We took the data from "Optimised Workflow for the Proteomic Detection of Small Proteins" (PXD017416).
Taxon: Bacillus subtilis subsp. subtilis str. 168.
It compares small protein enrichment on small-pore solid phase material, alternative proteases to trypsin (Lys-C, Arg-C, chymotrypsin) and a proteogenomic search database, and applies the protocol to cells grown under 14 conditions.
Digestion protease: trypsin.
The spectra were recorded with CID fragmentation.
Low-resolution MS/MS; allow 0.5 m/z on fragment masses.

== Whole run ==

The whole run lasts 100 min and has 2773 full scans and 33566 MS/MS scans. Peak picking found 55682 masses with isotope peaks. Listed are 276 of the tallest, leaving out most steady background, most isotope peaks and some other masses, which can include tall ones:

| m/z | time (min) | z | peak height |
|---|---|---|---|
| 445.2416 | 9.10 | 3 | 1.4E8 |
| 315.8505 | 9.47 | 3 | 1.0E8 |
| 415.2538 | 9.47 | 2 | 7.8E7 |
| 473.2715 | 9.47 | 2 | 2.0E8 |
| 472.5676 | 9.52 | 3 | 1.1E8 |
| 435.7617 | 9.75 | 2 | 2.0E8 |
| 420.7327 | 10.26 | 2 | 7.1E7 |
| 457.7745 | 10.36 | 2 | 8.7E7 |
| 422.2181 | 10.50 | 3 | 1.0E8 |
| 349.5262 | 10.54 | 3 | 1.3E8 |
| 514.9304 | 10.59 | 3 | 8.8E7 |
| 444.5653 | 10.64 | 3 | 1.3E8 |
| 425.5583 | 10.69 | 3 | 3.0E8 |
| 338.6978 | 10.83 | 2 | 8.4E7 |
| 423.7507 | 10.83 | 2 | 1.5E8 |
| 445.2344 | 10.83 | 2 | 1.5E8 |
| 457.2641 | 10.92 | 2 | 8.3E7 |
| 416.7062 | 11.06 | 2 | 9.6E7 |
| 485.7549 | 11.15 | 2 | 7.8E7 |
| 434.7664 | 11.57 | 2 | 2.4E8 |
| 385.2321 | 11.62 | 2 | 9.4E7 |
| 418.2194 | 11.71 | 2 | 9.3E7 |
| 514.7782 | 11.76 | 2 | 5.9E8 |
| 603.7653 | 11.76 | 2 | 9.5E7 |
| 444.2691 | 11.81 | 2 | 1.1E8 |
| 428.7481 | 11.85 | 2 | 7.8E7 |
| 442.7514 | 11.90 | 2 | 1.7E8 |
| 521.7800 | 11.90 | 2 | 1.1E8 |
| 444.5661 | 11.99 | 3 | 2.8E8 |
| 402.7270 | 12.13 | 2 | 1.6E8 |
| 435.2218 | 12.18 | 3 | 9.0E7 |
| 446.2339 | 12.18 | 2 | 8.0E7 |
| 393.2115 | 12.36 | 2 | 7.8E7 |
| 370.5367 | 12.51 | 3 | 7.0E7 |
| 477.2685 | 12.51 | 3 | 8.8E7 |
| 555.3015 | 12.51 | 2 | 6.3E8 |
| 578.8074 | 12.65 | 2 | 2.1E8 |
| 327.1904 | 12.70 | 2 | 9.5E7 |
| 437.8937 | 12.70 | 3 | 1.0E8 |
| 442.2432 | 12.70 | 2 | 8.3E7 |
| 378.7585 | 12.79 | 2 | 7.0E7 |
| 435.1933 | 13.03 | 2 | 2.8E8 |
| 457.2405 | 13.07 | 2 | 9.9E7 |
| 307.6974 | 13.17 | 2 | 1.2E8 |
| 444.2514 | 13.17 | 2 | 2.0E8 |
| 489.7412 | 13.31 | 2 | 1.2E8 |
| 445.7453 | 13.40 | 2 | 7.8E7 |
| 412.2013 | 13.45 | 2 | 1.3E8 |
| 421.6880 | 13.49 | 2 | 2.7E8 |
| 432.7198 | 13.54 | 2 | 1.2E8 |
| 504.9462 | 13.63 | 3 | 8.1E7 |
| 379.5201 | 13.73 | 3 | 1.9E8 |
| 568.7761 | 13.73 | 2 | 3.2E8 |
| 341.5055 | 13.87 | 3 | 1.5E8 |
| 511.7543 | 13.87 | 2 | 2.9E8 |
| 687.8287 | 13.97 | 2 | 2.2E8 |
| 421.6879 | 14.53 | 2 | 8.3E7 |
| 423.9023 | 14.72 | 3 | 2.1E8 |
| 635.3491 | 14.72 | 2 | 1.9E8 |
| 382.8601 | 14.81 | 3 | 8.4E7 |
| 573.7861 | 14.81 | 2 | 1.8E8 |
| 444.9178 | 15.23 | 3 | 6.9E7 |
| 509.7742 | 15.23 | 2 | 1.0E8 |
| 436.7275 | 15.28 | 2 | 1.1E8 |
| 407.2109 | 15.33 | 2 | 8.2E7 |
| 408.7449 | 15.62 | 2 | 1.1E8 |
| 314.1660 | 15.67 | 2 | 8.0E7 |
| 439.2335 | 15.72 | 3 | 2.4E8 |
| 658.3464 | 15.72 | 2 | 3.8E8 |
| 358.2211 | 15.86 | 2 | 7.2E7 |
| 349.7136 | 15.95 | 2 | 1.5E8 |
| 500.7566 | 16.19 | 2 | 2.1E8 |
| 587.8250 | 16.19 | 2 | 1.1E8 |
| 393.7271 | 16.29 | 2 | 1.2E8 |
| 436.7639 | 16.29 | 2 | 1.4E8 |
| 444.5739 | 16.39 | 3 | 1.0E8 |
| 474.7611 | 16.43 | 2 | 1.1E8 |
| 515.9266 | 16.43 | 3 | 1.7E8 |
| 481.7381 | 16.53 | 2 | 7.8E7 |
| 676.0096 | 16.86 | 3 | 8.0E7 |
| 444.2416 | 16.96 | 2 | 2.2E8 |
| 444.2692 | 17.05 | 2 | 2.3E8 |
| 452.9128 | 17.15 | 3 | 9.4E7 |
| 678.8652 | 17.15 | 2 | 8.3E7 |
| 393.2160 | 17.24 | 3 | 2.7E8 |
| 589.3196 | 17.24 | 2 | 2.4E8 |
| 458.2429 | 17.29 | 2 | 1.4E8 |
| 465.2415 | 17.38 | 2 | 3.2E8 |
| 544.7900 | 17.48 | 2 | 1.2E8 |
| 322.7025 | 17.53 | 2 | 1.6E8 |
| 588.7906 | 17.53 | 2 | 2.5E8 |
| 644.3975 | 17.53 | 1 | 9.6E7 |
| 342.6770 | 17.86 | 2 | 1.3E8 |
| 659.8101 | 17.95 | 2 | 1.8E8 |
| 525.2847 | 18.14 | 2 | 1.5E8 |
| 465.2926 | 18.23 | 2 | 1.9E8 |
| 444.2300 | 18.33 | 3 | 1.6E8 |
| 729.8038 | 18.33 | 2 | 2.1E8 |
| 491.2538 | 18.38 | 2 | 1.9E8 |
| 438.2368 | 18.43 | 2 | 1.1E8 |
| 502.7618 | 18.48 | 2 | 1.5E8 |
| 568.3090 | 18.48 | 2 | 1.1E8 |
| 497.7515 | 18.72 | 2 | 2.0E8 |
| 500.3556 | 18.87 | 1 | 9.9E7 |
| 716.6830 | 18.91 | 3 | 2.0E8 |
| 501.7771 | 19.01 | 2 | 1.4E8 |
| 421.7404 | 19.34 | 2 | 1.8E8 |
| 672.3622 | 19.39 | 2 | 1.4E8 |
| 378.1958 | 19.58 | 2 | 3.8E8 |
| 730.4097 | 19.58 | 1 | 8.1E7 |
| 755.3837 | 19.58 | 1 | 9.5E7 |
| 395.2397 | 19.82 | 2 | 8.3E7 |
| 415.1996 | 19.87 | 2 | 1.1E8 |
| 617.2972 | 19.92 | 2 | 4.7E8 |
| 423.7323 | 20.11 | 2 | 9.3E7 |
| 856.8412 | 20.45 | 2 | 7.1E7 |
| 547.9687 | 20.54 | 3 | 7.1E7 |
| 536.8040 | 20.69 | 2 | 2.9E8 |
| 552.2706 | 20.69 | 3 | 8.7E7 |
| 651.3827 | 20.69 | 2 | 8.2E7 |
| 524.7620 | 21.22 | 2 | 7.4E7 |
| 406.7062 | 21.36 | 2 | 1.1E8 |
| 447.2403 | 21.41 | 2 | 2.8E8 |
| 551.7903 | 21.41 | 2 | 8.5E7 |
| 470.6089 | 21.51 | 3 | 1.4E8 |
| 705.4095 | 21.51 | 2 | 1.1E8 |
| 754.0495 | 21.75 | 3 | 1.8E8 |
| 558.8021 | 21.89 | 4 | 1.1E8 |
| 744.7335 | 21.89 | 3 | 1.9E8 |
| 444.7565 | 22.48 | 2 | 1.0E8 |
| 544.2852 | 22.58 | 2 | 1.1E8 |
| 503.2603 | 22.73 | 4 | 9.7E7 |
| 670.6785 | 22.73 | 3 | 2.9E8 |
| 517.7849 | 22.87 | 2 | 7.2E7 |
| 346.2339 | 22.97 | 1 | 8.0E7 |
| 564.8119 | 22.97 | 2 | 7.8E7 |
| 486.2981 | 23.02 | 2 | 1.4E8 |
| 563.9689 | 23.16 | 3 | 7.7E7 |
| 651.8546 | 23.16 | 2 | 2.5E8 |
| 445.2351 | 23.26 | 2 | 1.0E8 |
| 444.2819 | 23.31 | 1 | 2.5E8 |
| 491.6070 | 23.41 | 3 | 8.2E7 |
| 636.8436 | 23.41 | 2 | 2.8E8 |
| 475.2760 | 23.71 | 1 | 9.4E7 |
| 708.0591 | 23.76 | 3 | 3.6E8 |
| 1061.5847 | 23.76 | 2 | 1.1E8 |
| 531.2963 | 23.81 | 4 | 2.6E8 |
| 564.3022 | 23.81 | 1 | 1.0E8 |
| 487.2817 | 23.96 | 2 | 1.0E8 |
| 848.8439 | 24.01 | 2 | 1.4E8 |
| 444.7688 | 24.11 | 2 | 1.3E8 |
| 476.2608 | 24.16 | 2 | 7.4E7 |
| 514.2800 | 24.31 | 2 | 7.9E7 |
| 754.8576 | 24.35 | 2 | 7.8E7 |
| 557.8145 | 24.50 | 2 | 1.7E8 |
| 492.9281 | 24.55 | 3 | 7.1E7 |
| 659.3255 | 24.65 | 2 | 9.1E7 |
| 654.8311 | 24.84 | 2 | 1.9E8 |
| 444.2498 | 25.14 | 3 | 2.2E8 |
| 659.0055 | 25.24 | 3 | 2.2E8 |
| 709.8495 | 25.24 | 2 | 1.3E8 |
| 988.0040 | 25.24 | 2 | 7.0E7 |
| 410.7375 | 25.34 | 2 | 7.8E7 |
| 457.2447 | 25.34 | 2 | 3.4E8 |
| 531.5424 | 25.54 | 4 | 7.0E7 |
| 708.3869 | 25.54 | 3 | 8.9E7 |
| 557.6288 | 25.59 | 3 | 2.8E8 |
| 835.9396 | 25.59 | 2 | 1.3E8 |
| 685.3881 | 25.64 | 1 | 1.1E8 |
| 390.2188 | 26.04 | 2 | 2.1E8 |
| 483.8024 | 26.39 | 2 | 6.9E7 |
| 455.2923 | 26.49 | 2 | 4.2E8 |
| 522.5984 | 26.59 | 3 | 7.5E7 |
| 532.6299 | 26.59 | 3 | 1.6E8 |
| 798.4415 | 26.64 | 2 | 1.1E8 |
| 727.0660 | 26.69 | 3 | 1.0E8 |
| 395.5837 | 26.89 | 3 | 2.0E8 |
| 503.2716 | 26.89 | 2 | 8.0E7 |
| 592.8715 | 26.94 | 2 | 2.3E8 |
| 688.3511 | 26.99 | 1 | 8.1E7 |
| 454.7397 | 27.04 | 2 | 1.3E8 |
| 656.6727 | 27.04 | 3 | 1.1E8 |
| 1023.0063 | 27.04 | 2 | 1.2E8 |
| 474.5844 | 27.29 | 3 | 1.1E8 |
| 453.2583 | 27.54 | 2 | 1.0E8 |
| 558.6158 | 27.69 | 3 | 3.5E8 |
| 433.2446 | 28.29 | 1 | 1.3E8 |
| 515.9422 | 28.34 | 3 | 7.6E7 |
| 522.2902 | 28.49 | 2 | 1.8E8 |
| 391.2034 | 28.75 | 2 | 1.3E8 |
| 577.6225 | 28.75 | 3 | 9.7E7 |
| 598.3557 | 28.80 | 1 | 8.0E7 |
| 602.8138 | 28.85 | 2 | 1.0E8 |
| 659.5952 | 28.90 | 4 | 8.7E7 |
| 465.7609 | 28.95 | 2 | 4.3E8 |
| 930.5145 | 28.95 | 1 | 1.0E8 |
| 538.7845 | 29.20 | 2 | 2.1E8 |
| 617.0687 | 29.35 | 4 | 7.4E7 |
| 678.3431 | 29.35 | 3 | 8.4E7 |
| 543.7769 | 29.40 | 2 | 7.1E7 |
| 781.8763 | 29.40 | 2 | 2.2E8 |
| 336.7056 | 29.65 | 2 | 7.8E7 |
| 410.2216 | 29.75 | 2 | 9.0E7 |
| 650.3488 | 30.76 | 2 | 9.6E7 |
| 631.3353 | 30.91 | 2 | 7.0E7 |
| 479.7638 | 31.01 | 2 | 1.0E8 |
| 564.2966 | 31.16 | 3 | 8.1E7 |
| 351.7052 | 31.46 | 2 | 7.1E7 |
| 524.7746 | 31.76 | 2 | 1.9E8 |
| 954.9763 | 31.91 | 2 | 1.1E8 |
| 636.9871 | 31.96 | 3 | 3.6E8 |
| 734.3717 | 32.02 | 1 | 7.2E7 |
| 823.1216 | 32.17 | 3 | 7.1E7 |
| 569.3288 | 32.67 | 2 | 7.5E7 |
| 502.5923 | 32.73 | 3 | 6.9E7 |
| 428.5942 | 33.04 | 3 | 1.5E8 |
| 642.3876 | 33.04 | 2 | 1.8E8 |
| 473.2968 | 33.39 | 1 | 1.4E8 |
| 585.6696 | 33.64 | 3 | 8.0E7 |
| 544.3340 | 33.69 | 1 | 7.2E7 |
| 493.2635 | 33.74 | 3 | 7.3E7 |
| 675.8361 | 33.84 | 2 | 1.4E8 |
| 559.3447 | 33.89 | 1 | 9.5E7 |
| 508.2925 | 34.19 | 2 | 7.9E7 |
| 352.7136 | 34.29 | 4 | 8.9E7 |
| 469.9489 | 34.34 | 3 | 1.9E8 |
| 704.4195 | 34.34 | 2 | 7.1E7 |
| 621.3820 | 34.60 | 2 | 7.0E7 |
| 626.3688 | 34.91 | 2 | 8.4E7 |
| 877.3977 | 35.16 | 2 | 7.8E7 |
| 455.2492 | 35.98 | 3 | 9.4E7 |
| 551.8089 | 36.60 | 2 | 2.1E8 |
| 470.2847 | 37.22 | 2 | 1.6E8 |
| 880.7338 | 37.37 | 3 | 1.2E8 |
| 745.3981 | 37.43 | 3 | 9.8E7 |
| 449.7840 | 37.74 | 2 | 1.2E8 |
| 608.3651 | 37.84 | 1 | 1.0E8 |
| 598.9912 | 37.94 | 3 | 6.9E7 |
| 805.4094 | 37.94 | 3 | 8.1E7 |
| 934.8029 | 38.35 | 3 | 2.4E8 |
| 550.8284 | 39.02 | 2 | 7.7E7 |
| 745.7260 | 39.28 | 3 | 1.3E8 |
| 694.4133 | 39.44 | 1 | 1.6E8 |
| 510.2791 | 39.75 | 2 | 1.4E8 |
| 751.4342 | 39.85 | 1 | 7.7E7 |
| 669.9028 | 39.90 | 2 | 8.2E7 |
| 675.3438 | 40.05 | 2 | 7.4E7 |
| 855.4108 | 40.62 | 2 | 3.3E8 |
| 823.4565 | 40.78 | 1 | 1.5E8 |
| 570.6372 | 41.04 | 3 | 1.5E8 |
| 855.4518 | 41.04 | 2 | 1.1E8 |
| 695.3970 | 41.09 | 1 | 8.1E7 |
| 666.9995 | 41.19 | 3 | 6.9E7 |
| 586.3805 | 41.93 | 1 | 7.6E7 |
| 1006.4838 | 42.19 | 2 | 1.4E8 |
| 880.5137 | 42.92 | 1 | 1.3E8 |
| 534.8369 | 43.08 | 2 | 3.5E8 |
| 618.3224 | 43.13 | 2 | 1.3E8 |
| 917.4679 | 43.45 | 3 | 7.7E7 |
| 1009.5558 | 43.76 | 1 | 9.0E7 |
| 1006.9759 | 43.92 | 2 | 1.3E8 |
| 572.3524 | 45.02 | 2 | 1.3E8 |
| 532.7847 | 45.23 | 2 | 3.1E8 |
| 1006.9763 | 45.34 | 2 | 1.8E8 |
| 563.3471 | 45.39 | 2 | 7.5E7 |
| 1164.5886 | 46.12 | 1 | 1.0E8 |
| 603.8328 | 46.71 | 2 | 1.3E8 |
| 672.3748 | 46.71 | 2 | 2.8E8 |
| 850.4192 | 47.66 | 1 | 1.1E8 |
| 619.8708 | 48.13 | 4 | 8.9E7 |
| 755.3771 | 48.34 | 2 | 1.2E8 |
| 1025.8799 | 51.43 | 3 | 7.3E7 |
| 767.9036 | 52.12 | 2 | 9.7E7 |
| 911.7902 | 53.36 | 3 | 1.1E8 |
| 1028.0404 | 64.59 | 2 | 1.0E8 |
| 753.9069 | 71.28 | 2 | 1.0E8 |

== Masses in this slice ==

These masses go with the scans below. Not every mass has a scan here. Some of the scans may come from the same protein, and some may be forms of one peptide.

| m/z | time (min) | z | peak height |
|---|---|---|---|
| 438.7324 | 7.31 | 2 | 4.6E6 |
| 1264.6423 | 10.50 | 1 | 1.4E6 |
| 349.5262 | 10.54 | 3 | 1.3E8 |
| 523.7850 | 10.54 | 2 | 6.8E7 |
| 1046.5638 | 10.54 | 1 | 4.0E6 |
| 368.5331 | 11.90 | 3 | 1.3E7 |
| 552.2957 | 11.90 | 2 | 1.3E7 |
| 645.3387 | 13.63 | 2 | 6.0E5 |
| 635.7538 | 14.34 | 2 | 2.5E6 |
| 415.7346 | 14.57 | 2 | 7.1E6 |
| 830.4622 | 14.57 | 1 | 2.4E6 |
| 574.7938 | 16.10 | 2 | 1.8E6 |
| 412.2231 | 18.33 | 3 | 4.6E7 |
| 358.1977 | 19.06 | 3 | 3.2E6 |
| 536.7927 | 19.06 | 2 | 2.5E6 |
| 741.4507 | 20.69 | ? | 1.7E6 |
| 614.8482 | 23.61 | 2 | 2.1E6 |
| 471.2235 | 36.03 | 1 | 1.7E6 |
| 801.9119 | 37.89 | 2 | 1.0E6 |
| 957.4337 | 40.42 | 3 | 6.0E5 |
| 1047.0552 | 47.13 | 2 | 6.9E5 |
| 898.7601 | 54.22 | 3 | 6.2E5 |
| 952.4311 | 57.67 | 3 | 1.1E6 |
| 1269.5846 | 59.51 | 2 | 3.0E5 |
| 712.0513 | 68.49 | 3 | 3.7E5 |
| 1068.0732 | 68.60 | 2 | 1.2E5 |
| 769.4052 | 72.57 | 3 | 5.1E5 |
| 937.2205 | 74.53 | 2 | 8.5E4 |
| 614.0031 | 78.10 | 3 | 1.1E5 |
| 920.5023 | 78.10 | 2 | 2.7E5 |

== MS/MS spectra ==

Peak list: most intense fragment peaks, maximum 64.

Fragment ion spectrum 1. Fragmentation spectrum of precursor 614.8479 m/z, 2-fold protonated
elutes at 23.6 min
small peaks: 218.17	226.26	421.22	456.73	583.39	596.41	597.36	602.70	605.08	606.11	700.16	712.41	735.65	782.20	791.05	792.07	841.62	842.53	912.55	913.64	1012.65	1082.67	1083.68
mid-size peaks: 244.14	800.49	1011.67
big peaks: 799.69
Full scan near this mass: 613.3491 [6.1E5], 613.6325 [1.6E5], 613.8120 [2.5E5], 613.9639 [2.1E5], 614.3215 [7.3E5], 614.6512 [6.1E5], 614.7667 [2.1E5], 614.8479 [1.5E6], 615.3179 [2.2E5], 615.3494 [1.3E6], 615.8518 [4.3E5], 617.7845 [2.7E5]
Call: RELAIEEAVAK - fairly confident
Source protein: Uncharacterized protein YpbS (ypbS, P54160)
Marked peaks: y2 +AK at 218.17, b5 at 583.39, b7 +EE at 841.62, b8 +A at 912.55, b9 +V at 1011.67, b10 +A at 1082.67, b7 iso1 at 842.53, b8 iso1 at 913.64, b9 iso1 at 1012.65, b10 iso1 at 1083.68

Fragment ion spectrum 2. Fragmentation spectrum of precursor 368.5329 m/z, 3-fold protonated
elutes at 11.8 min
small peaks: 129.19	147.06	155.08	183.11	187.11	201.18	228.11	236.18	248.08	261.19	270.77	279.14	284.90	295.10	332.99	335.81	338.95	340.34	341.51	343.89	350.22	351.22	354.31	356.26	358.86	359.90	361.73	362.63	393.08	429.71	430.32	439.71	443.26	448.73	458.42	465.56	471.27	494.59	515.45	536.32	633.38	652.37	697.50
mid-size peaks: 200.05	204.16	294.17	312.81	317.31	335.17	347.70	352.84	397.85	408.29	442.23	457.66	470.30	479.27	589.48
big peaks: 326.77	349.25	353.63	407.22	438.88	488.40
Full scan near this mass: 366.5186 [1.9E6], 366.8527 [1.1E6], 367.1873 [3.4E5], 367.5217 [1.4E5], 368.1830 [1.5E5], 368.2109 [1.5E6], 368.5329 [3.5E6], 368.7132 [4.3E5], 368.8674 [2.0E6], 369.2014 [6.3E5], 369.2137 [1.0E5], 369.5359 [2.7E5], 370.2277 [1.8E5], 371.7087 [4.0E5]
Call: [Carbamidomethyl]-AVRSPEPYK - leaning
Source protein: Large ribosomal subunit protein uL6 (rplF, P46898), if the peptide is right
Marked peaks: y1 +K at 147.06, y3 +PY at 407.22, y3++ at 204.16, y4 +E at 536.32, y5 +P at 633.38, y5++ at 317.31, y7++ +RS at 438.88, y8++ +V at 488.40, b2 +[Carbamidomethyl]-AV at 228.11, b6 at 697.50, b6++ at 349.25, a2 at 200.05, a3 at 356.26, y3 iso1 at 408.29

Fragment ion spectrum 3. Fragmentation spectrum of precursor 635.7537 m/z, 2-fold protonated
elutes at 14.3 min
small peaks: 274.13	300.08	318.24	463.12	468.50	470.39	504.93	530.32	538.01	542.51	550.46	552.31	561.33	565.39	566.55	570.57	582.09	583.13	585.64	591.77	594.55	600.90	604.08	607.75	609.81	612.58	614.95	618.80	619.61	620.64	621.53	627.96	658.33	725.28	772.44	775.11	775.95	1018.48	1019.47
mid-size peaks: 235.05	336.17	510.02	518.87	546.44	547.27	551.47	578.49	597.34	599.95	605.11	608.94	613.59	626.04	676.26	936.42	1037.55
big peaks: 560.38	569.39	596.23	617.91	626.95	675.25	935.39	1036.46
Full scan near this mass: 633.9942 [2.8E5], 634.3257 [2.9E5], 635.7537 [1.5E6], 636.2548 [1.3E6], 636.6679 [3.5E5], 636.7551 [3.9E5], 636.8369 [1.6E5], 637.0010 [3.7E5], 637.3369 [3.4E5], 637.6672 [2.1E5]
Call: C[Carbamidomethyl]RNDEPYTTD - confident
Source protein: Uncharacterized protein YpbS (ypbS, P54160)
Marked peaks: y2 +TD at 235.05, y3 +T at 336.17, y5 +PY at 596.23, y6 +E at 725.28, b5 at 675.25, b6 +P at 772.44, b7 +Y at 935.39, b8 +T at 1036.46, b8++ at 518.87, b9++ +T at 569.39, y3-H2O at 318.24, b2-NH3 at 300.08, b5-NH3 at 658.33, b8-H2O at 1018.48, precursor-H2O++ at 626.95, y5 iso1 at 597.34, b5 iso1 at 676.26, b8 iso1 at 1037.55

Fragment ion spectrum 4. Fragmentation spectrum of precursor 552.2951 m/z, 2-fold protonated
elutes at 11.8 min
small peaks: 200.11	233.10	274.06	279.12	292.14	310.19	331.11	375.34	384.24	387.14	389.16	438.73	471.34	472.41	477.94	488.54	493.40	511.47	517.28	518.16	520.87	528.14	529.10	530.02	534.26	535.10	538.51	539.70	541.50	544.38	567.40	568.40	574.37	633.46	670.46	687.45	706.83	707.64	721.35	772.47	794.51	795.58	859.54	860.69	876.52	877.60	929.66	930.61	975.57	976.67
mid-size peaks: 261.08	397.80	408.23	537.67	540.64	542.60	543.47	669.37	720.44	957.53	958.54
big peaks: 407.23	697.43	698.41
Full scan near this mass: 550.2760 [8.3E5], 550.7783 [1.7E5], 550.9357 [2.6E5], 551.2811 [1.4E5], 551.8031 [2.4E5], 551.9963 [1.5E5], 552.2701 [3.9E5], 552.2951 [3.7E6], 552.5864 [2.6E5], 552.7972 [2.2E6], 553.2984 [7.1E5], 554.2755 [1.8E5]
Call: [Carbamidomethyl]-AVRSPEPYK - fairly confident
Source protein: Large ribosomal subunit protein uL6 (rplF, P46898)
Marked peaks: y2 +YK at 310.19, y3 +P at 407.23, y5 +PE at 633.46, y6 +S at 720.44, y7 +R at 876.52, y8 +V at 975.57, b3 +[Carbamidomethyl]-AVR at 384.24, b4 +S at 471.34, b5 +P at 568.40, b6 +E at 697.43, b7 +P at 794.51, b7++ at 397.80, b8 +Y at 957.53, y7-NH3 at 859.54, a2 at 200.11, a6 at 669.37, precursor-H2O++ at 543.47, y3 iso1 at 408.23, b6 iso1 at 698.41, y6 iso1 at 721.35, b7 iso1 at 795.58, y7-NH3 iso1 at 860.69, y7 iso1 at 877.60, y8 iso1 at 976.67

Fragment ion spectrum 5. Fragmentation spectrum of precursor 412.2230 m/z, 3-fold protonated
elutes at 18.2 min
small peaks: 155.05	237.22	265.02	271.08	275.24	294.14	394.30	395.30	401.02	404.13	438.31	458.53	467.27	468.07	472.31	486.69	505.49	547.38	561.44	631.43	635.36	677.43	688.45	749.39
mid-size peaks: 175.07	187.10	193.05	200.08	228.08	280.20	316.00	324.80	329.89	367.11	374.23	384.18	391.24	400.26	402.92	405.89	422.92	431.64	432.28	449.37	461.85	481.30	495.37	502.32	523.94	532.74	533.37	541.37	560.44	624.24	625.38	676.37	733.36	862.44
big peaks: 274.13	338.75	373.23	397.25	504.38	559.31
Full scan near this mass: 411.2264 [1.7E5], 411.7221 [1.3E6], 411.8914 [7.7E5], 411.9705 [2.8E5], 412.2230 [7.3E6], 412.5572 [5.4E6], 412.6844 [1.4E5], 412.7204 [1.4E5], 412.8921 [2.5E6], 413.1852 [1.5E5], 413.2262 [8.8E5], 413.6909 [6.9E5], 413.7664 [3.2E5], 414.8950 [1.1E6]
Call: [Carbamidomethyl]-GIRYEGEVVR - leaning
Source protein: Large ribosomal subunit protein uL6 (rplF, P46898), if the peptide is right
Marked peaks: y1 +R at 175.07, y2 +V at 274.13, y3 +V at 373.23, y3++ at 187.10, y4 +E at 502.32, y5 +G at 559.31, y5++ at 280.20, y6 +E at 688.45, y8++ +RY at 504.38, b2 +[Carbamidomethyl]-GI at 228.08, b3 +R at 384.18, b4 +Y at 547.38, b5 +E at 676.37, b5++ at 338.75, b6 +G at 733.36, b6++ at 367.11, b7 +E at 862.44, b7++ at 431.64, b8++ +V at 481.30, y8-H2O++ at 495.37, a2 at 200.08, y3 iso1 at 374.23, y5 iso1 at 560.44, b5 iso1 at 677.43

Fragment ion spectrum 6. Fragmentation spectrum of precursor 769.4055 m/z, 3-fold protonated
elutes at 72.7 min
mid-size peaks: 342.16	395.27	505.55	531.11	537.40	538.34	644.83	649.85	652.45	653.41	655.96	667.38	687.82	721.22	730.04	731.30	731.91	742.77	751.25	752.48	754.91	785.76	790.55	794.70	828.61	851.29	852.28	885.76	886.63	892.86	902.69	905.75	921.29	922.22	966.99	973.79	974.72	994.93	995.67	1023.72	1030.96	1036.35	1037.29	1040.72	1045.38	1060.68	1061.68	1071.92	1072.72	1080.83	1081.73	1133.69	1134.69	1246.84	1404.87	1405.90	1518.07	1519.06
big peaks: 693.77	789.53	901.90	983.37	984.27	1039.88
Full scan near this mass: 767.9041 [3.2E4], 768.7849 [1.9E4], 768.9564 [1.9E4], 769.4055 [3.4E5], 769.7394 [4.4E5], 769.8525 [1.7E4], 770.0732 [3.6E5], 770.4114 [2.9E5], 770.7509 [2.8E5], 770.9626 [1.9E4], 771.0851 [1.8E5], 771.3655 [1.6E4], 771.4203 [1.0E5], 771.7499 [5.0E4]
Call: DLLYTLERELSALHDAFTAK - confident
Source protein: UPF0358 protein YlaN (ylaN, O07638)
Marked peaks: y5 at 537.40, y6 +D at 652.45, y7 +H at 789.53, y7++ at 395.27, y10 +SAL at 1060.68, y10++ at 531.11, y13++ +REL at 730.04, y14++ +E at 794.70, y15++ +L at 851.29, y16++ +T at 901.90, y17++ +Y at 983.37, y17+++ at 655.96, y18++ +L at 1039.88, y18+++ at 693.77, y19+++ +L at 731.30, b4 at 505.55, b9 at 1133.69, b10 +L at 1246.84, b11++ +S at 667.38, b12 +A at 1404.87, b13 +L at 1518.07, b15++ +HD at 885.76, b16++ +A at 921.29, b17++ +F at 994.93, b18++ +T at 1045.38, b19++ +A at 1080.83, y14-H2O++ at 785.76, b18-H2O++ at 1036.35, y5 iso1 at 538.34, y6 iso1 at 653.41, y7 iso1 at 790.55, y10 iso1 at 1061.68, b9 iso1 at 1134.69, b13 iso1 at 1519.06

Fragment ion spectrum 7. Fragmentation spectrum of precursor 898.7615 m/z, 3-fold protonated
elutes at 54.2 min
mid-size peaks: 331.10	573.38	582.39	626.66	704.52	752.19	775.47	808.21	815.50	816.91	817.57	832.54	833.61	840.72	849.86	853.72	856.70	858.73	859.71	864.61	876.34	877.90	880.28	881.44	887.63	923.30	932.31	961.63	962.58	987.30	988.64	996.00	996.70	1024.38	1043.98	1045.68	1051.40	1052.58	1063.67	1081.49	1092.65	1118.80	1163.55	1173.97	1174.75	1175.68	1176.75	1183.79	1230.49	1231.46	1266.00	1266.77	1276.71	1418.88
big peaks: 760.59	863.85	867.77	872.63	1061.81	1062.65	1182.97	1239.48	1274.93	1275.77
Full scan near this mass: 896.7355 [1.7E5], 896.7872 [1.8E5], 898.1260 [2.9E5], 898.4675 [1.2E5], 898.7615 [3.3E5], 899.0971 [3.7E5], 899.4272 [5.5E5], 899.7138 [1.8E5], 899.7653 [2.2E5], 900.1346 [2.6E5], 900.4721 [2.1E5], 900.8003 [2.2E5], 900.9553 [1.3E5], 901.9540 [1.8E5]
Call: RNDEPYTTDAINEITEQMNQLAK - confident
Source protein: Uncharacterized protein YpbS (ypbS, P54160)
Marked peaks: y5 at 573.38, y6 +M at 704.52, y7 +Q at 832.54, y8 +E at 961.63, y9 +T at 1062.65, y10 +I at 1175.68, y12 +NE at 1418.88, b6 at 775.47, b7 +T at 876.34, b9 +TD at 1092.65, b10 +A at 1163.55, b10++ at 582.39, b13++ +INE at 760.59, b14++ +I at 816.91, b15++ +T at 867.77, b16++ +E at 932.31, b17++ +Q at 996.00, b18++ +M at 1061.81, b19++ +N at 1118.80, b20++ +Q at 1182.97, b21++ +L at 1239.48, b22++ +A at 1274.93, y7-NH3 at 815.50, y9-NH3 at 1045.68, b14-H2O++ at 808.21, b17-H2O++ at 987.30, b18-H2O++ at 1052.58, y7 iso1 at 833.61, y8 iso1 at 962.58, y9 iso1 at 1063.67, y10 iso1 at 1176.75

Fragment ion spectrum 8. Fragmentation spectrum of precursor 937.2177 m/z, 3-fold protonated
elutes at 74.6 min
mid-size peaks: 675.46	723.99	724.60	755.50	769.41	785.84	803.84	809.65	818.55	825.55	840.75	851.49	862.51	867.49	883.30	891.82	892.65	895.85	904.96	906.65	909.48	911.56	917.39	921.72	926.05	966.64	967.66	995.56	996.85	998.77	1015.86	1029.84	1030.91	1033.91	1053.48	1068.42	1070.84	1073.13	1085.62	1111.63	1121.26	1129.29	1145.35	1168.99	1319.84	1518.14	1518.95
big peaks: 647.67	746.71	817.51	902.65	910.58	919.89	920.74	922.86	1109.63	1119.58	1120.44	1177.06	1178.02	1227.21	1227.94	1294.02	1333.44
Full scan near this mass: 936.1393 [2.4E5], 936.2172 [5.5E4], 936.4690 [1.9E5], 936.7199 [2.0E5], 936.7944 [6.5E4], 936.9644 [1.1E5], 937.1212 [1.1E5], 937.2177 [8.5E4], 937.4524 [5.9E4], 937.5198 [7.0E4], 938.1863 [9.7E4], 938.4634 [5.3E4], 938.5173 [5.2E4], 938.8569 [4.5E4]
Call: no confident match

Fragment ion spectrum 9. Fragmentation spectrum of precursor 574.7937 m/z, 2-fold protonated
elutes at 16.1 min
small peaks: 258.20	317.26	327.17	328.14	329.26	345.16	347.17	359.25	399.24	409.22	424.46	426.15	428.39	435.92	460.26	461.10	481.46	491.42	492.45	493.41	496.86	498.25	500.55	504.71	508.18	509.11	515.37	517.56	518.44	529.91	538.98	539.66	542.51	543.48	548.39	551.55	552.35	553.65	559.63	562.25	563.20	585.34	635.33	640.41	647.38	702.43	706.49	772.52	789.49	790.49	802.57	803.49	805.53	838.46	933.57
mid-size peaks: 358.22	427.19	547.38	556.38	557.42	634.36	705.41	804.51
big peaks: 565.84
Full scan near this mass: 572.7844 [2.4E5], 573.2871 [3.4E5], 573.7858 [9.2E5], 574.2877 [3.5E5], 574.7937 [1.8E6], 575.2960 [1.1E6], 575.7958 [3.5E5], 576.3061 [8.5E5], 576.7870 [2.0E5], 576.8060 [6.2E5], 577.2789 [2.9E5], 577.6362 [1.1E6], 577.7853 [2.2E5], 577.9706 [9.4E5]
Call: QSEVASSIEAK - confident
Source protein: Peptidoglycan DL-endopeptidase CwlO (cwlO, P40767)
Marked peaks: y5 at 547.38, y6 +S at 634.36, y7 +A at 705.41, y8 +V at 804.51, b8 at 802.57, b3-NH3 at 328.14, b4-NH3 at 427.19, b5-NH3 at 498.25, precursor-H2O++ at 565.84, b4-NH3 iso1 at 428.39, y6 iso1 at 635.33, y7 iso1 at 706.49, y8 iso1 at 805.53

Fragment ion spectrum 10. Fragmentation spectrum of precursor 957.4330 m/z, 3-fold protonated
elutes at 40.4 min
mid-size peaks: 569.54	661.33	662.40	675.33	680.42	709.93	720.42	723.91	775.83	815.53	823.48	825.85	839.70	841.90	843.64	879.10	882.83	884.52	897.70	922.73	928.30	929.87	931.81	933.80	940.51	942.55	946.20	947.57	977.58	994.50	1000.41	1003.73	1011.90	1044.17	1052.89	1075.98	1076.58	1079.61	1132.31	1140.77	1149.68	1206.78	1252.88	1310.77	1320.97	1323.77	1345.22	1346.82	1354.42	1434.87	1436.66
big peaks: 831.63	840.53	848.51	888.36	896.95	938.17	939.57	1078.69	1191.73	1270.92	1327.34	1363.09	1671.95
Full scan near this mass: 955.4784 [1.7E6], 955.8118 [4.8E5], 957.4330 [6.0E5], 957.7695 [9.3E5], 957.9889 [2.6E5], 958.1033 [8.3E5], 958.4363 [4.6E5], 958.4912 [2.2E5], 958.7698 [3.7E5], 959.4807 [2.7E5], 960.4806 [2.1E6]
Against scan 7, this peptide measures about 176.01 Da heavier. Moved by the same mass, divided by the ion's charge: that scan's b18++ to 1149.68 (b19++ here), b19++ to 1206.78 (b20++ here), b20++ to 1270.92 (b21++ here), b21++ to 1327.34 (b22++ here), b22++ to 1363.09 (b23++ here).
Call: C[Carbamidomethyl]RNDEPYTTDAINEITEQM[Oxidation]NQLAK - confident
Source protein: Uncharacterized protein YpbS (ypbS, P54160)
Marked peaks: y6 at 720.42, y7 +Q at 848.51, y8 +E at 977.58, y9 +T at 1078.69, y10 +I at 1191.73, y12 +NE at 1434.87, b5 at 675.33, b9++ at 569.54, b11 +DA at 1323.77, b11++ at 662.40, b12 +I at 1436.66, b13++ +N at 775.83, b14++ +E at 840.53, b15++ +I at 896.95, b16++ +T at 947.57, b17++ +E at 1011.90, b18++ +Q at 1075.98, b19++ +M[Oxidation] at 1149.68, b20++ +N at 1206.78, b21++ +Q at 1270.92, b22++ +L at 1327.34, b23++ +A at 1363.09, b14-H2O++ at 831.63, b19-H2O++ at 1140.77, y9 iso1 at 1079.61

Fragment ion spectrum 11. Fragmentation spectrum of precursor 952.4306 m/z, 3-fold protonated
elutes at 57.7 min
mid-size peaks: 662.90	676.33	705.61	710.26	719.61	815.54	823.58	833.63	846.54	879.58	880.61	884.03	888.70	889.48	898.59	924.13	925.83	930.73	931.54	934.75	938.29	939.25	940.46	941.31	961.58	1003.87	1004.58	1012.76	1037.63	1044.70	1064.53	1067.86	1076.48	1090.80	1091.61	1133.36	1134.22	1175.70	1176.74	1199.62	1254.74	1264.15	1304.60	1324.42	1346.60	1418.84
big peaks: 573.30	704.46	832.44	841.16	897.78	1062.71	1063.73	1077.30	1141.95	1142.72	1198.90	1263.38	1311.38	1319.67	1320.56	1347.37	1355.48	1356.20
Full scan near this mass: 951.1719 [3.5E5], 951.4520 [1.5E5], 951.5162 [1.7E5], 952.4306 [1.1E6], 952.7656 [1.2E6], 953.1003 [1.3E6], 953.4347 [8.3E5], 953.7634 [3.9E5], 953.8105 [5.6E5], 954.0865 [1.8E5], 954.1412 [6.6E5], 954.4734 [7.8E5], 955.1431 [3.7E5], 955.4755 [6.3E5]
Relative to scan 10, this peptide measures about 15.01 Da lighter. Shifted by that mass, divided by the ion's charge: scan 10's b19++ to 1141.95, b20++ to 1198.90, b21++ to 1263.38, b22++ to 1319.67, b23++ to 1355.48.
Call: C[Carbamidomethyl]RN[Deamidated]DEPYTTDAINEITEQMNQLAK - leaning; C[Carbamidomethyl]R[Deamidated]NDEPYTTDAINEITEQMNQLAK - doubtful
Same sequence; the site is what is uncertain.
Source protein: Uncharacterized protein YpbS (ypbS, P54160)
Marked peaks (first sequence): y5 at 573.30, y6 +M at 704.46, y7 +Q at 832.44, y8 +E at 961.58, y9 +T at 1062.71, y10 +I at 1175.70, y11 +E at 1304.60, y12 +N at 1418.84, y19++ at 1090.80, b5 at 676.33, b8 +PYT at 1037.63, b11 +TDA at 1324.42, b11++ at 662.90, b12++ +I at 719.61, b14++ +NE at 841.16, b15++ +I at 897.78, b17++ +TE at 1012.76, b18++ +Q at 1076.48, b19++ +M at 1141.95, b20++ +N at 1198.90, b21++ +Q at 1263.38, b22++ +L at 1319.67, b23++ +A at 1355.48, y7-NH3 at 815.54, y12++ or b12-H2O++ at 710.26, y6 iso1 at 705.61, y7 iso1 at 833.63, y9 iso1 at 1063.73, y10 iso1 at 1176.74

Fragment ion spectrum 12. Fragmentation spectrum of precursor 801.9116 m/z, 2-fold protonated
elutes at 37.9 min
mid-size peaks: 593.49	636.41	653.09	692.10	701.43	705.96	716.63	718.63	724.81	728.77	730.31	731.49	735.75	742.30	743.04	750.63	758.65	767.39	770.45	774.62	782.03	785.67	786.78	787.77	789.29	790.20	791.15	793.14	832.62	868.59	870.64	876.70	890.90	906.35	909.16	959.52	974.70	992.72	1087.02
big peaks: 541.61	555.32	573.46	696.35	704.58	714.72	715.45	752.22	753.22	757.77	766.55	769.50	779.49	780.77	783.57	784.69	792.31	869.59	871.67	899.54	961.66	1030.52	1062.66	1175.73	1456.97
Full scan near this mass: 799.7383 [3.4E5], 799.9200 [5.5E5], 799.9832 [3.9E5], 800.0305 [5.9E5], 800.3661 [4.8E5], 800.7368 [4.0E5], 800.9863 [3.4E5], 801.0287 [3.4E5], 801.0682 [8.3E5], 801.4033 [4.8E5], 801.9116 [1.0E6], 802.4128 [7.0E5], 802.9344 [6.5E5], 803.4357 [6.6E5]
Compared with scan 7, the neutral mass is about 1091.45 Da lighter. Recurring here: scan 7's y5, y6, y7, y8, y9 and y10.
Call: AINEITEQMNQLAK - confident
Source protein: Uncharacterized protein YpbS (ypbS, P54160)
Marked peaks: y5 at 573.46, y6 +M at 704.58, y7 +Q at 832.62, y8 +E at 961.66, y9 +T at 1062.66, y10 +I at 1175.73, y11++ +E at 653.09, y13++ +IN at 766.55, b5 at 541.61, b8 +TEQ at 899.54, b9 +M at 1030.52, b13 at 1456.97

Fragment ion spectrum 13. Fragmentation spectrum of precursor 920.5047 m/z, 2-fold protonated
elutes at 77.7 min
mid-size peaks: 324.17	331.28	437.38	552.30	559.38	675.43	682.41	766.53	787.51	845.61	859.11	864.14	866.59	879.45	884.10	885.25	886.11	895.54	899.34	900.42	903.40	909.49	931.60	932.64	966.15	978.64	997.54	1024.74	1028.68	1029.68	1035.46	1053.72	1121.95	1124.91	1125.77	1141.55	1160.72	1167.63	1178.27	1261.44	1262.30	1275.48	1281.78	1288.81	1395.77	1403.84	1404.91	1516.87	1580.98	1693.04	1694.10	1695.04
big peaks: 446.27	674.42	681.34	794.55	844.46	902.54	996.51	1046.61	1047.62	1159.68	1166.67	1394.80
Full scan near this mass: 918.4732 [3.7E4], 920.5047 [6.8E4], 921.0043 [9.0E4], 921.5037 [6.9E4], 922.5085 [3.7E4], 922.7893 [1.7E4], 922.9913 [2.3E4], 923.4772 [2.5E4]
Call: [Delta:H(2)C(2)]-IAILDEIDSGLDIDALK - fairly confident
Source protein: Vegetative protein 296 (sufC, P80866)
Marked peaks: y3 +ALK at 331.28, y4 +D at 446.27, y5 +I at 559.38, y6 +D at 674.42, y7 +L at 787.51, y8 +G at 844.46, y9 +S at 931.60, y10 +D at 1046.61, y11 +I at 1159.68, y12 +E at 1288.81, y13 +D at 1403.84, y14 +L at 1516.87, b3 +[Delta:H(2)C(2)]-IAI at 324.17, b4 +L at 437.38, b5 +D at 552.30, b6 +E at 681.34, b7 +I at 794.55, b8 +D at 909.49, b9 +S at 996.51, b10 +G at 1053.72, b11 +L at 1166.67, b12 +D at 1281.78, b13 +I at 1394.80, b15 +DA at 1580.98, b9-H2O at 978.64, a7 at 766.53, y6 iso1 at 675.43, b6 iso1 at 682.41, y8 iso1 at 845.61, y9 iso1 at 932.64, b9 iso1 at 997.54, y10 iso1 at 1047.62, y11 iso1 at 1160.72, b11 iso1 at 1167.63, b13 iso1 at 1395.77, y13 iso1 at 1404.91

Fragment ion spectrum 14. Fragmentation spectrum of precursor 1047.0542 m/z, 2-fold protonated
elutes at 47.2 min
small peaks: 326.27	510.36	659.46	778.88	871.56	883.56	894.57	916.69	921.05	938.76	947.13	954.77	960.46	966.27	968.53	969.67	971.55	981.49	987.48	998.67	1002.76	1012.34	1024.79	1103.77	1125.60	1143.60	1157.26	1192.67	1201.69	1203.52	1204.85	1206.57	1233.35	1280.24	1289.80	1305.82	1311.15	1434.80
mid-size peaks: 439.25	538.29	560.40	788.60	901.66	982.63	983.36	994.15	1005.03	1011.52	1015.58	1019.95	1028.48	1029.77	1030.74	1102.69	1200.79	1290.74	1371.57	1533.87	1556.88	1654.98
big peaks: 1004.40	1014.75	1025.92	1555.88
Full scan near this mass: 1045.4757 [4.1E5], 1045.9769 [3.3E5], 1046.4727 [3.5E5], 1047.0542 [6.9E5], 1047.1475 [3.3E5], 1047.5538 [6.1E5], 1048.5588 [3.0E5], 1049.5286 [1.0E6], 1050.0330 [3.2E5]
Call: PVEIVPEEGIEIEVPSQTK - confident
Source protein: Large ribosomal subunit protein uL6 (rplF, P46898)
Marked peaks: y5 at 560.40, y6 +V at 659.46, y7 +E at 788.60, y8 +I at 901.66, y9 +E at 1030.74, y10 +I at 1143.60, y11 +G at 1200.79, y14 +PEE at 1555.88, y15 +V at 1654.98, y18++ +VEI at 998.67, b3 +PVE at 326.27, b4 +I at 439.25, b5 +V at 538.29, b11 at 1192.67, b12 +I at 1305.82, b13 +E at 1434.80, b14 +V at 1533.87, y8-H2O at 883.56, y10-H2O at 1125.60, a5 at 510.36, y11 iso1 at 1201.69, y14 iso1 at 1556.88

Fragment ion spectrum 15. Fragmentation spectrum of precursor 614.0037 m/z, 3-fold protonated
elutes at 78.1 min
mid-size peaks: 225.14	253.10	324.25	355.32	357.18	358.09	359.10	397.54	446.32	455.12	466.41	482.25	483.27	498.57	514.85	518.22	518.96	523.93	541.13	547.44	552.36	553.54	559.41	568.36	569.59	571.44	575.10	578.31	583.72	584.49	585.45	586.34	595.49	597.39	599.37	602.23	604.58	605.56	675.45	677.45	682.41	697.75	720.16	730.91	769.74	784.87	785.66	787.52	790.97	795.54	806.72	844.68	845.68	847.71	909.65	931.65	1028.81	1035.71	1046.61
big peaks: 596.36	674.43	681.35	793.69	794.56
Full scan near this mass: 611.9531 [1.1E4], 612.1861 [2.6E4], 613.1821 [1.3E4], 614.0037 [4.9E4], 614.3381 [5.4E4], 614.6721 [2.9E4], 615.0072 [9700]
Same neutral mass as scan 13, at another charge and at about the same time. Recurring here: that scan's b8, y4, y5, y6, y7, y8, y9 and y10.
Call: [Delta:H(2)C(2)]-IAILDEIDSGLDIDALK - fairly confident
Source protein: Vegetative protein 296 (sufC, P80866)
Marked peaks: y4 at 446.32, y5 +I at 559.41, y6 +D at 674.43, y7 +L at 787.52, y8 +G at 844.68, y9 +S at 931.65, y9++ at 466.41, y10 +D at 1046.61, y10++ at 523.93, b3 +[Delta:H(2)C(2)]-IAI at 324.25, b5 +LD at 552.36, b6 +E at 681.35, b8 +ID at 909.65, b15++ at 790.97, b16++ +L at 847.71, y6 iso1 at 675.45, b6 iso1 at 682.41, y8 iso1 at 845.68

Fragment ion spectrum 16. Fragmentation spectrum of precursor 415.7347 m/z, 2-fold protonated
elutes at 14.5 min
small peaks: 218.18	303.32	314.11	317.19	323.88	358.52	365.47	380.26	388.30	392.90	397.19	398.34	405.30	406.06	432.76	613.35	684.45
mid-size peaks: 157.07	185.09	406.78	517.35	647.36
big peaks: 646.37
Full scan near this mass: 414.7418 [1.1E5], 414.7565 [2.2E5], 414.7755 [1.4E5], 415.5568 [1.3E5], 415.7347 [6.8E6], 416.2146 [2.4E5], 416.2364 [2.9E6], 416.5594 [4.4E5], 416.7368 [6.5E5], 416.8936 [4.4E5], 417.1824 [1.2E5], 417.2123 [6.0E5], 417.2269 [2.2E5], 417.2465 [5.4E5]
Against scan 1, the neutral mass is about 398.23 Da lighter. Recurring here: scan 1's y2. Moved by the same mass: scan 1's b5 to 185.09 (b2 here), b9 to 613.35 (b6 here), b10 to 684.45 (b7 here).
Call: AIEEAVAK - confident
Source protein: Uncharacterized protein YpbS (ypbS, P54160)
Marked peaks: y2 +AK at 218.18, y5 +EAV at 517.35, y6 +E at 646.37, y7++ +I at 380.26, b2 +AI at 185.09, b3 +E at 314.11, b6 +EAV at 613.35, b7 +A at 684.45, a2 at 157.07, precursor-H2O++ at 406.78, y6 iso1 at 647.36

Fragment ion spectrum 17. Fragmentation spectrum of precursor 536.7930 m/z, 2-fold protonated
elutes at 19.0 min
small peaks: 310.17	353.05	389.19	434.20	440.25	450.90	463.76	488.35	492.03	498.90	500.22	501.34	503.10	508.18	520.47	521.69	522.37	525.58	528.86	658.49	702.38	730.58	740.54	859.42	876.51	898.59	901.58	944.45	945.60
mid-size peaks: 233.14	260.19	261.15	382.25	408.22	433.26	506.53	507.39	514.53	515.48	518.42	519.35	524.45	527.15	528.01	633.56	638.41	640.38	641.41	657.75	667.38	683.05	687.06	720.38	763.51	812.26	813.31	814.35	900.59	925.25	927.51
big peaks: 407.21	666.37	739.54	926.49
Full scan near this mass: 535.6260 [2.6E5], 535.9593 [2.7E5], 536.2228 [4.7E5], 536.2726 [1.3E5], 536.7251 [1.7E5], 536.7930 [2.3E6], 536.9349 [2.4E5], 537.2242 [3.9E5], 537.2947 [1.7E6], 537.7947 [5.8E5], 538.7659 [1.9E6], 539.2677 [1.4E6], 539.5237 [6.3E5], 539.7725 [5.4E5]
Against scan 4, this peptide measures about 31.00 Da lighter. Shared peaks include that scan's y2, y3, y6 and y7. Moved by the same mass, divided by the ion's charge: scan 4's b4 to 440.25, b6 to 666.37, b7 to 763.51, b7++ to 382.25, b8 to 926.49.
Call: [Delta:H(2)C(2)]-AVRSPEPYK - fairly confident
Source protein: Large ribosomal subunit protein uL6 (rplF, P46898)
Marked peaks: y2 +YK at 310.17, y3 +P at 407.21, y6 +SPE at 720.38, y7 +R at 876.51, b4 at 440.25, b6 +PE at 666.37, b7 +P at 763.51, b7++ at 382.25, b8 +Y at 926.49, y3-H2O at 389.19, y6-H2O at 702.38, y7-NH3 at 859.42, b5-H2O or y4-NH3 at 519.35, precursor-H2O++ at 528.01, y3 iso1 at 408.22, b6 iso1 at 667.38, b8 iso1 at 927.51

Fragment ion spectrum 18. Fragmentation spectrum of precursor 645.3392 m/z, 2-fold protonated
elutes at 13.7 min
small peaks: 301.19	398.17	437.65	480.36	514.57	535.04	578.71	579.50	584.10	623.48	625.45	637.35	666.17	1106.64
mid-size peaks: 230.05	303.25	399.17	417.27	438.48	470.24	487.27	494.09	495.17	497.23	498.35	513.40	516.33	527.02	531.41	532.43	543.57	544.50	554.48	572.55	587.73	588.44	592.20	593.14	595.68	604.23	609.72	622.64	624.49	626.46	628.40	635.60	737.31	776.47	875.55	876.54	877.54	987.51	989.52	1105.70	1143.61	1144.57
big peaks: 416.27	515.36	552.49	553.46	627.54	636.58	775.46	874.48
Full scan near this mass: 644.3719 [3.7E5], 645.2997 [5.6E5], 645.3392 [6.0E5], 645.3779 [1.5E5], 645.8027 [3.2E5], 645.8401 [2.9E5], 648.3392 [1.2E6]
Call: AITQTEDDRIK - confident
Source protein: Uncharacterized protein YvyG (yvyG, P39808)
Marked peaks: y3 +RIK at 416.27, y4 +D at 531.41, y6 +ED at 775.46, y7 +T at 876.54, y9 +TQ at 1105.70, y9++ at 553.46, b5 at 515.36, b8 +EDD at 874.48, b10 +RI at 1143.61, y4-H2O at 513.40, y8-NH3 at 987.51, y9-H2O++ at 544.50, b5-NH3 at 498.35, b6-H2O at 626.46, precursor-H2O++ at 636.58, y3 iso1 at 417.27, b5 iso1 at 516.33, y4 iso1 at 532.43, y6 iso1 at 776.47, b8 iso1 at 875.55, y7 iso1 at 877.54, y9 iso1 at 1106.64, b10 iso1 at 1144.57

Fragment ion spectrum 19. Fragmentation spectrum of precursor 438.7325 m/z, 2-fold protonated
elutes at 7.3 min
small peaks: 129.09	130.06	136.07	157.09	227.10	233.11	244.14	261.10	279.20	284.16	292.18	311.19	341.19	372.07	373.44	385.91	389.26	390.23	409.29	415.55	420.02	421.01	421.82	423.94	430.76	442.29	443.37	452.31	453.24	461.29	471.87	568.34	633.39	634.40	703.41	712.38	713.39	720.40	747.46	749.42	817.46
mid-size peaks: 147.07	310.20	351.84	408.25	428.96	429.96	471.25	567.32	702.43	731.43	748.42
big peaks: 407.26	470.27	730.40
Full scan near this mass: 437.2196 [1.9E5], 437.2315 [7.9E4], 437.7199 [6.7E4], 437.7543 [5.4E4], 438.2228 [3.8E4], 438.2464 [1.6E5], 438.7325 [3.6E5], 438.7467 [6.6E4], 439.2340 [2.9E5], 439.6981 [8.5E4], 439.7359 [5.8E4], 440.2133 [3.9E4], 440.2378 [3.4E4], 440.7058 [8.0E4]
Relative to scan 4, this peptide measures about 227.13 Da lighter. Recurring here: scan 4's y2, y3, y5 and y6. Moved by the same mass: that scan's b4 to 244.14 (b2 here), b6 to 470.27 (b4 here), b7 to 567.32 (b5 here), b8 to 730.40 (b6 here).
Call: RSPEPYK - confident
Source protein: Large ribosomal subunit protein uL6 (rplF, P46898)
Marked peaks: y1 +K at 147.07, y2 +Y at 310.20, y3 +P at 407.26, y5 +PE at 633.39, y6 +S at 720.40, b2 +RS at 244.14, b4 +PE at 470.27, b5 +P at 567.32, b6 +Y at 730.40, y1-NH3 at 130.06, y2-H2O at 292.18, y3-H2O at 389.26, b4-NH3 at 453.24, b6-NH3 at 713.39, a4 at 442.29, a6 or y6-H2O at 702.43, precursor-H2O++ at 429.96, y3 iso1 at 408.25, b4 iso1 at 471.25, b5 iso1 at 568.34, y5 iso1 at 634.40, b6 iso1 at 731.43

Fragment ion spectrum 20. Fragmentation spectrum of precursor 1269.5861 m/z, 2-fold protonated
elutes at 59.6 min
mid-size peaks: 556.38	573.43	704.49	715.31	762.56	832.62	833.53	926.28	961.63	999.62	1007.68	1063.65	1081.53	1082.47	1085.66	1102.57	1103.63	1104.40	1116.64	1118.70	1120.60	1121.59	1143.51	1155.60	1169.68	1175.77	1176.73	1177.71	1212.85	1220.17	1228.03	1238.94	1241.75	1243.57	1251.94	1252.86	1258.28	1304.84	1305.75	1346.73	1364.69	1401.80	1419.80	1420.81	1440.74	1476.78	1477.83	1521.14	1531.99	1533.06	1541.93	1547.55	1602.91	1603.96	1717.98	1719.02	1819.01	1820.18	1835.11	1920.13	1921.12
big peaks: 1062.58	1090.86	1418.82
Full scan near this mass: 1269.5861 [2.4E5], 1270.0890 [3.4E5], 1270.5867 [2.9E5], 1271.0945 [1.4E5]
Against scan 7, the neutral mass is about 156.11 Da lighter. Recurring here: that scan's y5, y6, y7, y8, y9, y10 and y12. Shifted by that mass: scan 7's b10 to 1007.68 (b9 here).
Call: NDEPYTTDAINEITEQMNQLAK - confident
Source protein: Uncharacterized protein YpbS (ypbS, P54160)
Marked peaks: y5 at 573.43, y6 +M at 704.49, y7 +Q at 832.62, y8 +E at 961.63, y9 +T at 1062.58, y10 +I at 1175.77, y11 +E at 1304.84, y12 +N at 1418.82, y13 +I at 1531.99, y14 +A at 1602.91, y15 +D at 1717.98, y16 +T at 1819.01, y17 +T at 1920.13, y19++ +PY at 1090.86, y21++ +DE at 1212.85, b9 at 1007.68, b10 +I at 1120.60, b13 +NEI at 1476.78, b16 +TEQ at 1835.11, y5-NH3 at 556.38, y12-NH3 at 1401.80, b10-H2O at 1102.57, b12-NH3 at 1346.73, y7 iso1 at 833.53, y9 iso1 at 1063.65, b10 iso1 at 1121.59, y10 iso1 at 1176.73, y11 iso1 at 1305.75, y12 iso1 at 1419.80, b13 iso1 at 1477.83, y13 iso1 at 1533.06, y14 iso1 at 1603.96, y15 iso1 at 1719.02, y16 iso1 at 1820.18, y17 iso1 at 1921.12

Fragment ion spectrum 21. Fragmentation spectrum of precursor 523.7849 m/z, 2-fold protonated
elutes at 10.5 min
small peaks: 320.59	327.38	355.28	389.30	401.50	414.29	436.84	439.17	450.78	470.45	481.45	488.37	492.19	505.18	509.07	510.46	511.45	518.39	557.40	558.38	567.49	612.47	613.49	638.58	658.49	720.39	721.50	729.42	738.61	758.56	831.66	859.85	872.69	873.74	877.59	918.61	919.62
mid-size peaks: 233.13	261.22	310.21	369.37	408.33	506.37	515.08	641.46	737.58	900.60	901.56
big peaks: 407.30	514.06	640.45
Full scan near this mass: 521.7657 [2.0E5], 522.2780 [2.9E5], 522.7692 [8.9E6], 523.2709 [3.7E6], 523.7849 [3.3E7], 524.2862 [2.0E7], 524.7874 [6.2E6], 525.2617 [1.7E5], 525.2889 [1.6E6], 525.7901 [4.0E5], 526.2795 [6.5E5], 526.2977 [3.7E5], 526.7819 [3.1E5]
Relative to scan 4, this peptide measures about 57.02 Da lighter. Shared peaks include that scan's y3. Moved by the same mass, divided by the ion's charge: scan 4's b3 to 327.38, b5 to 511.45, b6 to 640.45, b7 to 737.58, b7++ to 369.37.
Call: AVRSPEPYK - confident
Source protein: Large ribosomal subunit protein uL6 (rplF, P46898)
Marked peaks: y3 +PYK at 407.30, y8++ at 488.37, b3 +AVR at 327.38, b5 +SP at 511.45, b6 +E at 640.45, b7 +P at 737.58, b7++ at 369.37, b8 +Y at 900.60, y3-H2O at 389.30, a6 at 612.47, y3 iso1 at 408.33, b6 iso1 at 641.46, b7 iso1 at 738.61, b8 iso1 at 901.56

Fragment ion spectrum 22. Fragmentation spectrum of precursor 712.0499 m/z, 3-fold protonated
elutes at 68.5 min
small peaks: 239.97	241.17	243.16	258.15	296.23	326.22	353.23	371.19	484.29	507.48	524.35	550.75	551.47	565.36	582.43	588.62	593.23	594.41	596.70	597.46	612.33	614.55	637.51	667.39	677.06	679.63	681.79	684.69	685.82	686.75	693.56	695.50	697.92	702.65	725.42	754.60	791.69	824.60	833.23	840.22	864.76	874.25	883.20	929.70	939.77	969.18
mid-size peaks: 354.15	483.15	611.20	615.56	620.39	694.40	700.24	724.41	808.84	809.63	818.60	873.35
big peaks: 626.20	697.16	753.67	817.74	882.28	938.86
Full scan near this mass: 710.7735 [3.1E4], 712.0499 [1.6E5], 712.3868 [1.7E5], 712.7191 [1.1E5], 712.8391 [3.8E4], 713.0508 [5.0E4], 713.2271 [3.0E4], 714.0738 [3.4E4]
Call: EELEQLYESLSQVLGRLK - confident
Source protein: Uncharacterized protein YvyG (yvyG, P39808)
Marked peaks: y10++ at 550.75, y11++ +E at 615.56, y12++ +Y at 697.16, y13++ +L at 753.67, y14++ +Q at 817.74, y15++ +E at 882.28, y16++ +L at 938.86, y16+++ at 626.20, y2-NH3 at 243.16, b3-H2O at 354.15, b4-H2O at 483.15, b5-H2O at 611.20, b6-H2O at 724.41, y16-H2O+++ or y16-NH3+++ at 620.39, y14-H2O++ or y14-NH3++ at 808.84, y15-H2O++ or y15-NH3++ at 873.35, b4-H2O iso1 at 484.29, b6-H2O iso1 at 725.42

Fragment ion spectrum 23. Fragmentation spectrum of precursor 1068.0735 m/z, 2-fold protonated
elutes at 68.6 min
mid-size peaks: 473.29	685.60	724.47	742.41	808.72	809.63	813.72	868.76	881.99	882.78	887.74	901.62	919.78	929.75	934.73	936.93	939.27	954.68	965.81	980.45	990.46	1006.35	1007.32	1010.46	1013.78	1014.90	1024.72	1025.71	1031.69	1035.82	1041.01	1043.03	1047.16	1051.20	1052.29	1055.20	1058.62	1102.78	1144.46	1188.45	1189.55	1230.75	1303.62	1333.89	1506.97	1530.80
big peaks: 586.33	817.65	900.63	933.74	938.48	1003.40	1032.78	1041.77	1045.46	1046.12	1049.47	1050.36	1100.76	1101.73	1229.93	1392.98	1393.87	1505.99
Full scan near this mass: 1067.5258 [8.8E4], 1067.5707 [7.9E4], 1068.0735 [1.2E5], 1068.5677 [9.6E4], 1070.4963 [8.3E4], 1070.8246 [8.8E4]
Call: EELEQLYESLSQVLGRLK as its M+1 isotope - confident
Source protein: Uncharacterized protein YvyG (yvyG, P39808)
Marked peaks: y5 at 586.33, y6 +V at 685.60, y7 +Q at 813.72, y8 +S at 900.63, y9 +L at 1013.78, y10 +S at 1100.76, y11 +E at 1229.93, y12 +Y at 1392.98, y13 +L at 1505.99, y14++ +Q at 817.65, y15++ +E at 881.99, y17++ +EL at 1003.40, b6 at 742.41, b6-H2O at 724.47, b11-H2O at 1303.62, b13-H2O at 1530.80, y4 or a4 at 473.29, y16++ or b16++ at 938.48, precursor-H2O++ at 1058.62, y8 iso1 at 901.62, y10 iso1 at 1101.73, y11 iso1 at 1230.75, y12 iso1 at 1393.87, y13 iso1 at 1506.97

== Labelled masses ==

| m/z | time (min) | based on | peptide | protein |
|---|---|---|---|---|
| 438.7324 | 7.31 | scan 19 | RSPEPYK | rplF |
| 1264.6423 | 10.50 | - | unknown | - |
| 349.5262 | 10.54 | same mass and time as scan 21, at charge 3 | AVRSPEPYK | rplF |
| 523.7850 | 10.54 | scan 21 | AVRSPEPYK | rplF |
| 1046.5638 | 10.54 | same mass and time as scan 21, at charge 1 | AVRSPEPYK | rplF |
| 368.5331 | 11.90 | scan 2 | [Carbamidomethyl]-AVRSPEPYK (uncertain) | rplF, if the peptide is right |
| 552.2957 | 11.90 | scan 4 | [Carbamidomethyl]-AVRSPEPYK | rplF |
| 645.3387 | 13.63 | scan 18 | AITQTEDDRIK | yvyG |
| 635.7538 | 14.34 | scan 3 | C[Carbamidomethyl]RNDEPYTTD | ypbS |
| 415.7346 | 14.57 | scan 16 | AIEEAVAK | ypbS |
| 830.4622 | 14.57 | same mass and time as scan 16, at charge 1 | AIEEAVAK | ypbS |
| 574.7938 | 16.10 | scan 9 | QSEVASSIEAK | cwlO |
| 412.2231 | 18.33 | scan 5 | [Carbamidomethyl]-GIRYEGEVVR (uncertain) | rplF, if the peptide is right |
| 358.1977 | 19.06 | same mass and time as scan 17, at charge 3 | [Delta:H(2)C(2)]-AVRSPEPYK | rplF |
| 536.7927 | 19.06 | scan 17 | [Delta:H(2)C(2)]-AVRSPEPYK | rplF |
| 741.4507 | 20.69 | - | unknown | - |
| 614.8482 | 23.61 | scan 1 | RELAIEEAVAK | ypbS |
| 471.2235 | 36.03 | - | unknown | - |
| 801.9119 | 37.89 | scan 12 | AINEITEQMNQLAK | ypbS |
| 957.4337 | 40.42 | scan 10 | C[Carbamidomethyl]RNDEPYTTDAINEITEQM[Oxidation]NQLAK | ypbS |
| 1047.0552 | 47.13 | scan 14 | PVEIVPEEGIEIEVPSQTK | rplF |
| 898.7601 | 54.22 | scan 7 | RNDEPYTTDAINEITEQMNQLAK | ypbS |
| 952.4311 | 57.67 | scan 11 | C[Carbamidomethyl]RN[Deamidated]DEPYTTDAINEITEQMNQLAK (site uncertain) | ypbS |
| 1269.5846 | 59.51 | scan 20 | NDEPYTTDAINEITEQMNQLAK | ypbS |
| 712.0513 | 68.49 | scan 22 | EELEQLYESLSQVLGRLK | yvyG |
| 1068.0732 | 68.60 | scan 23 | EELEQLYESLSQVLGRLK as its M+1 isotope | yvyG |
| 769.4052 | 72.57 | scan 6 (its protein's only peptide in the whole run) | DLLYTLERELSALHDAFTAK | ylaN (rests on one peptide) |
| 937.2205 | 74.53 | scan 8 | unknown | - |
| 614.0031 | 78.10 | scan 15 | [Delta:H(2)C(2)]-IAILDEIDSGLDIDALK | sufC |
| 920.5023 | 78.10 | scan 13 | [Delta:H(2)C(2)]-IAILDEIDSGLDIDALK | sufC |

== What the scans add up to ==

- Scans 1, 3, 7, 10, 11, 12, 16 and 20: 7 peptides of Uncharacterized protein YpbS (ypbS, P54160). These scans cover residues 29-63 of its 85 residues.
- Scans 4, 14, 17, 19 and 21: 3 peptides of Large ribosomal subunit protein uL6 (rplF, P46898). These scans cover residues 113-131 and 151-159 of its 179 residues. Scans 2 and 5 may belong here too.
- Scans 18, 22 and 23: 2 peptides of Uncharacterized protein YvyG (yvyG, P39808). These scans cover residues 52-62 and 89-106 of its 160 residues.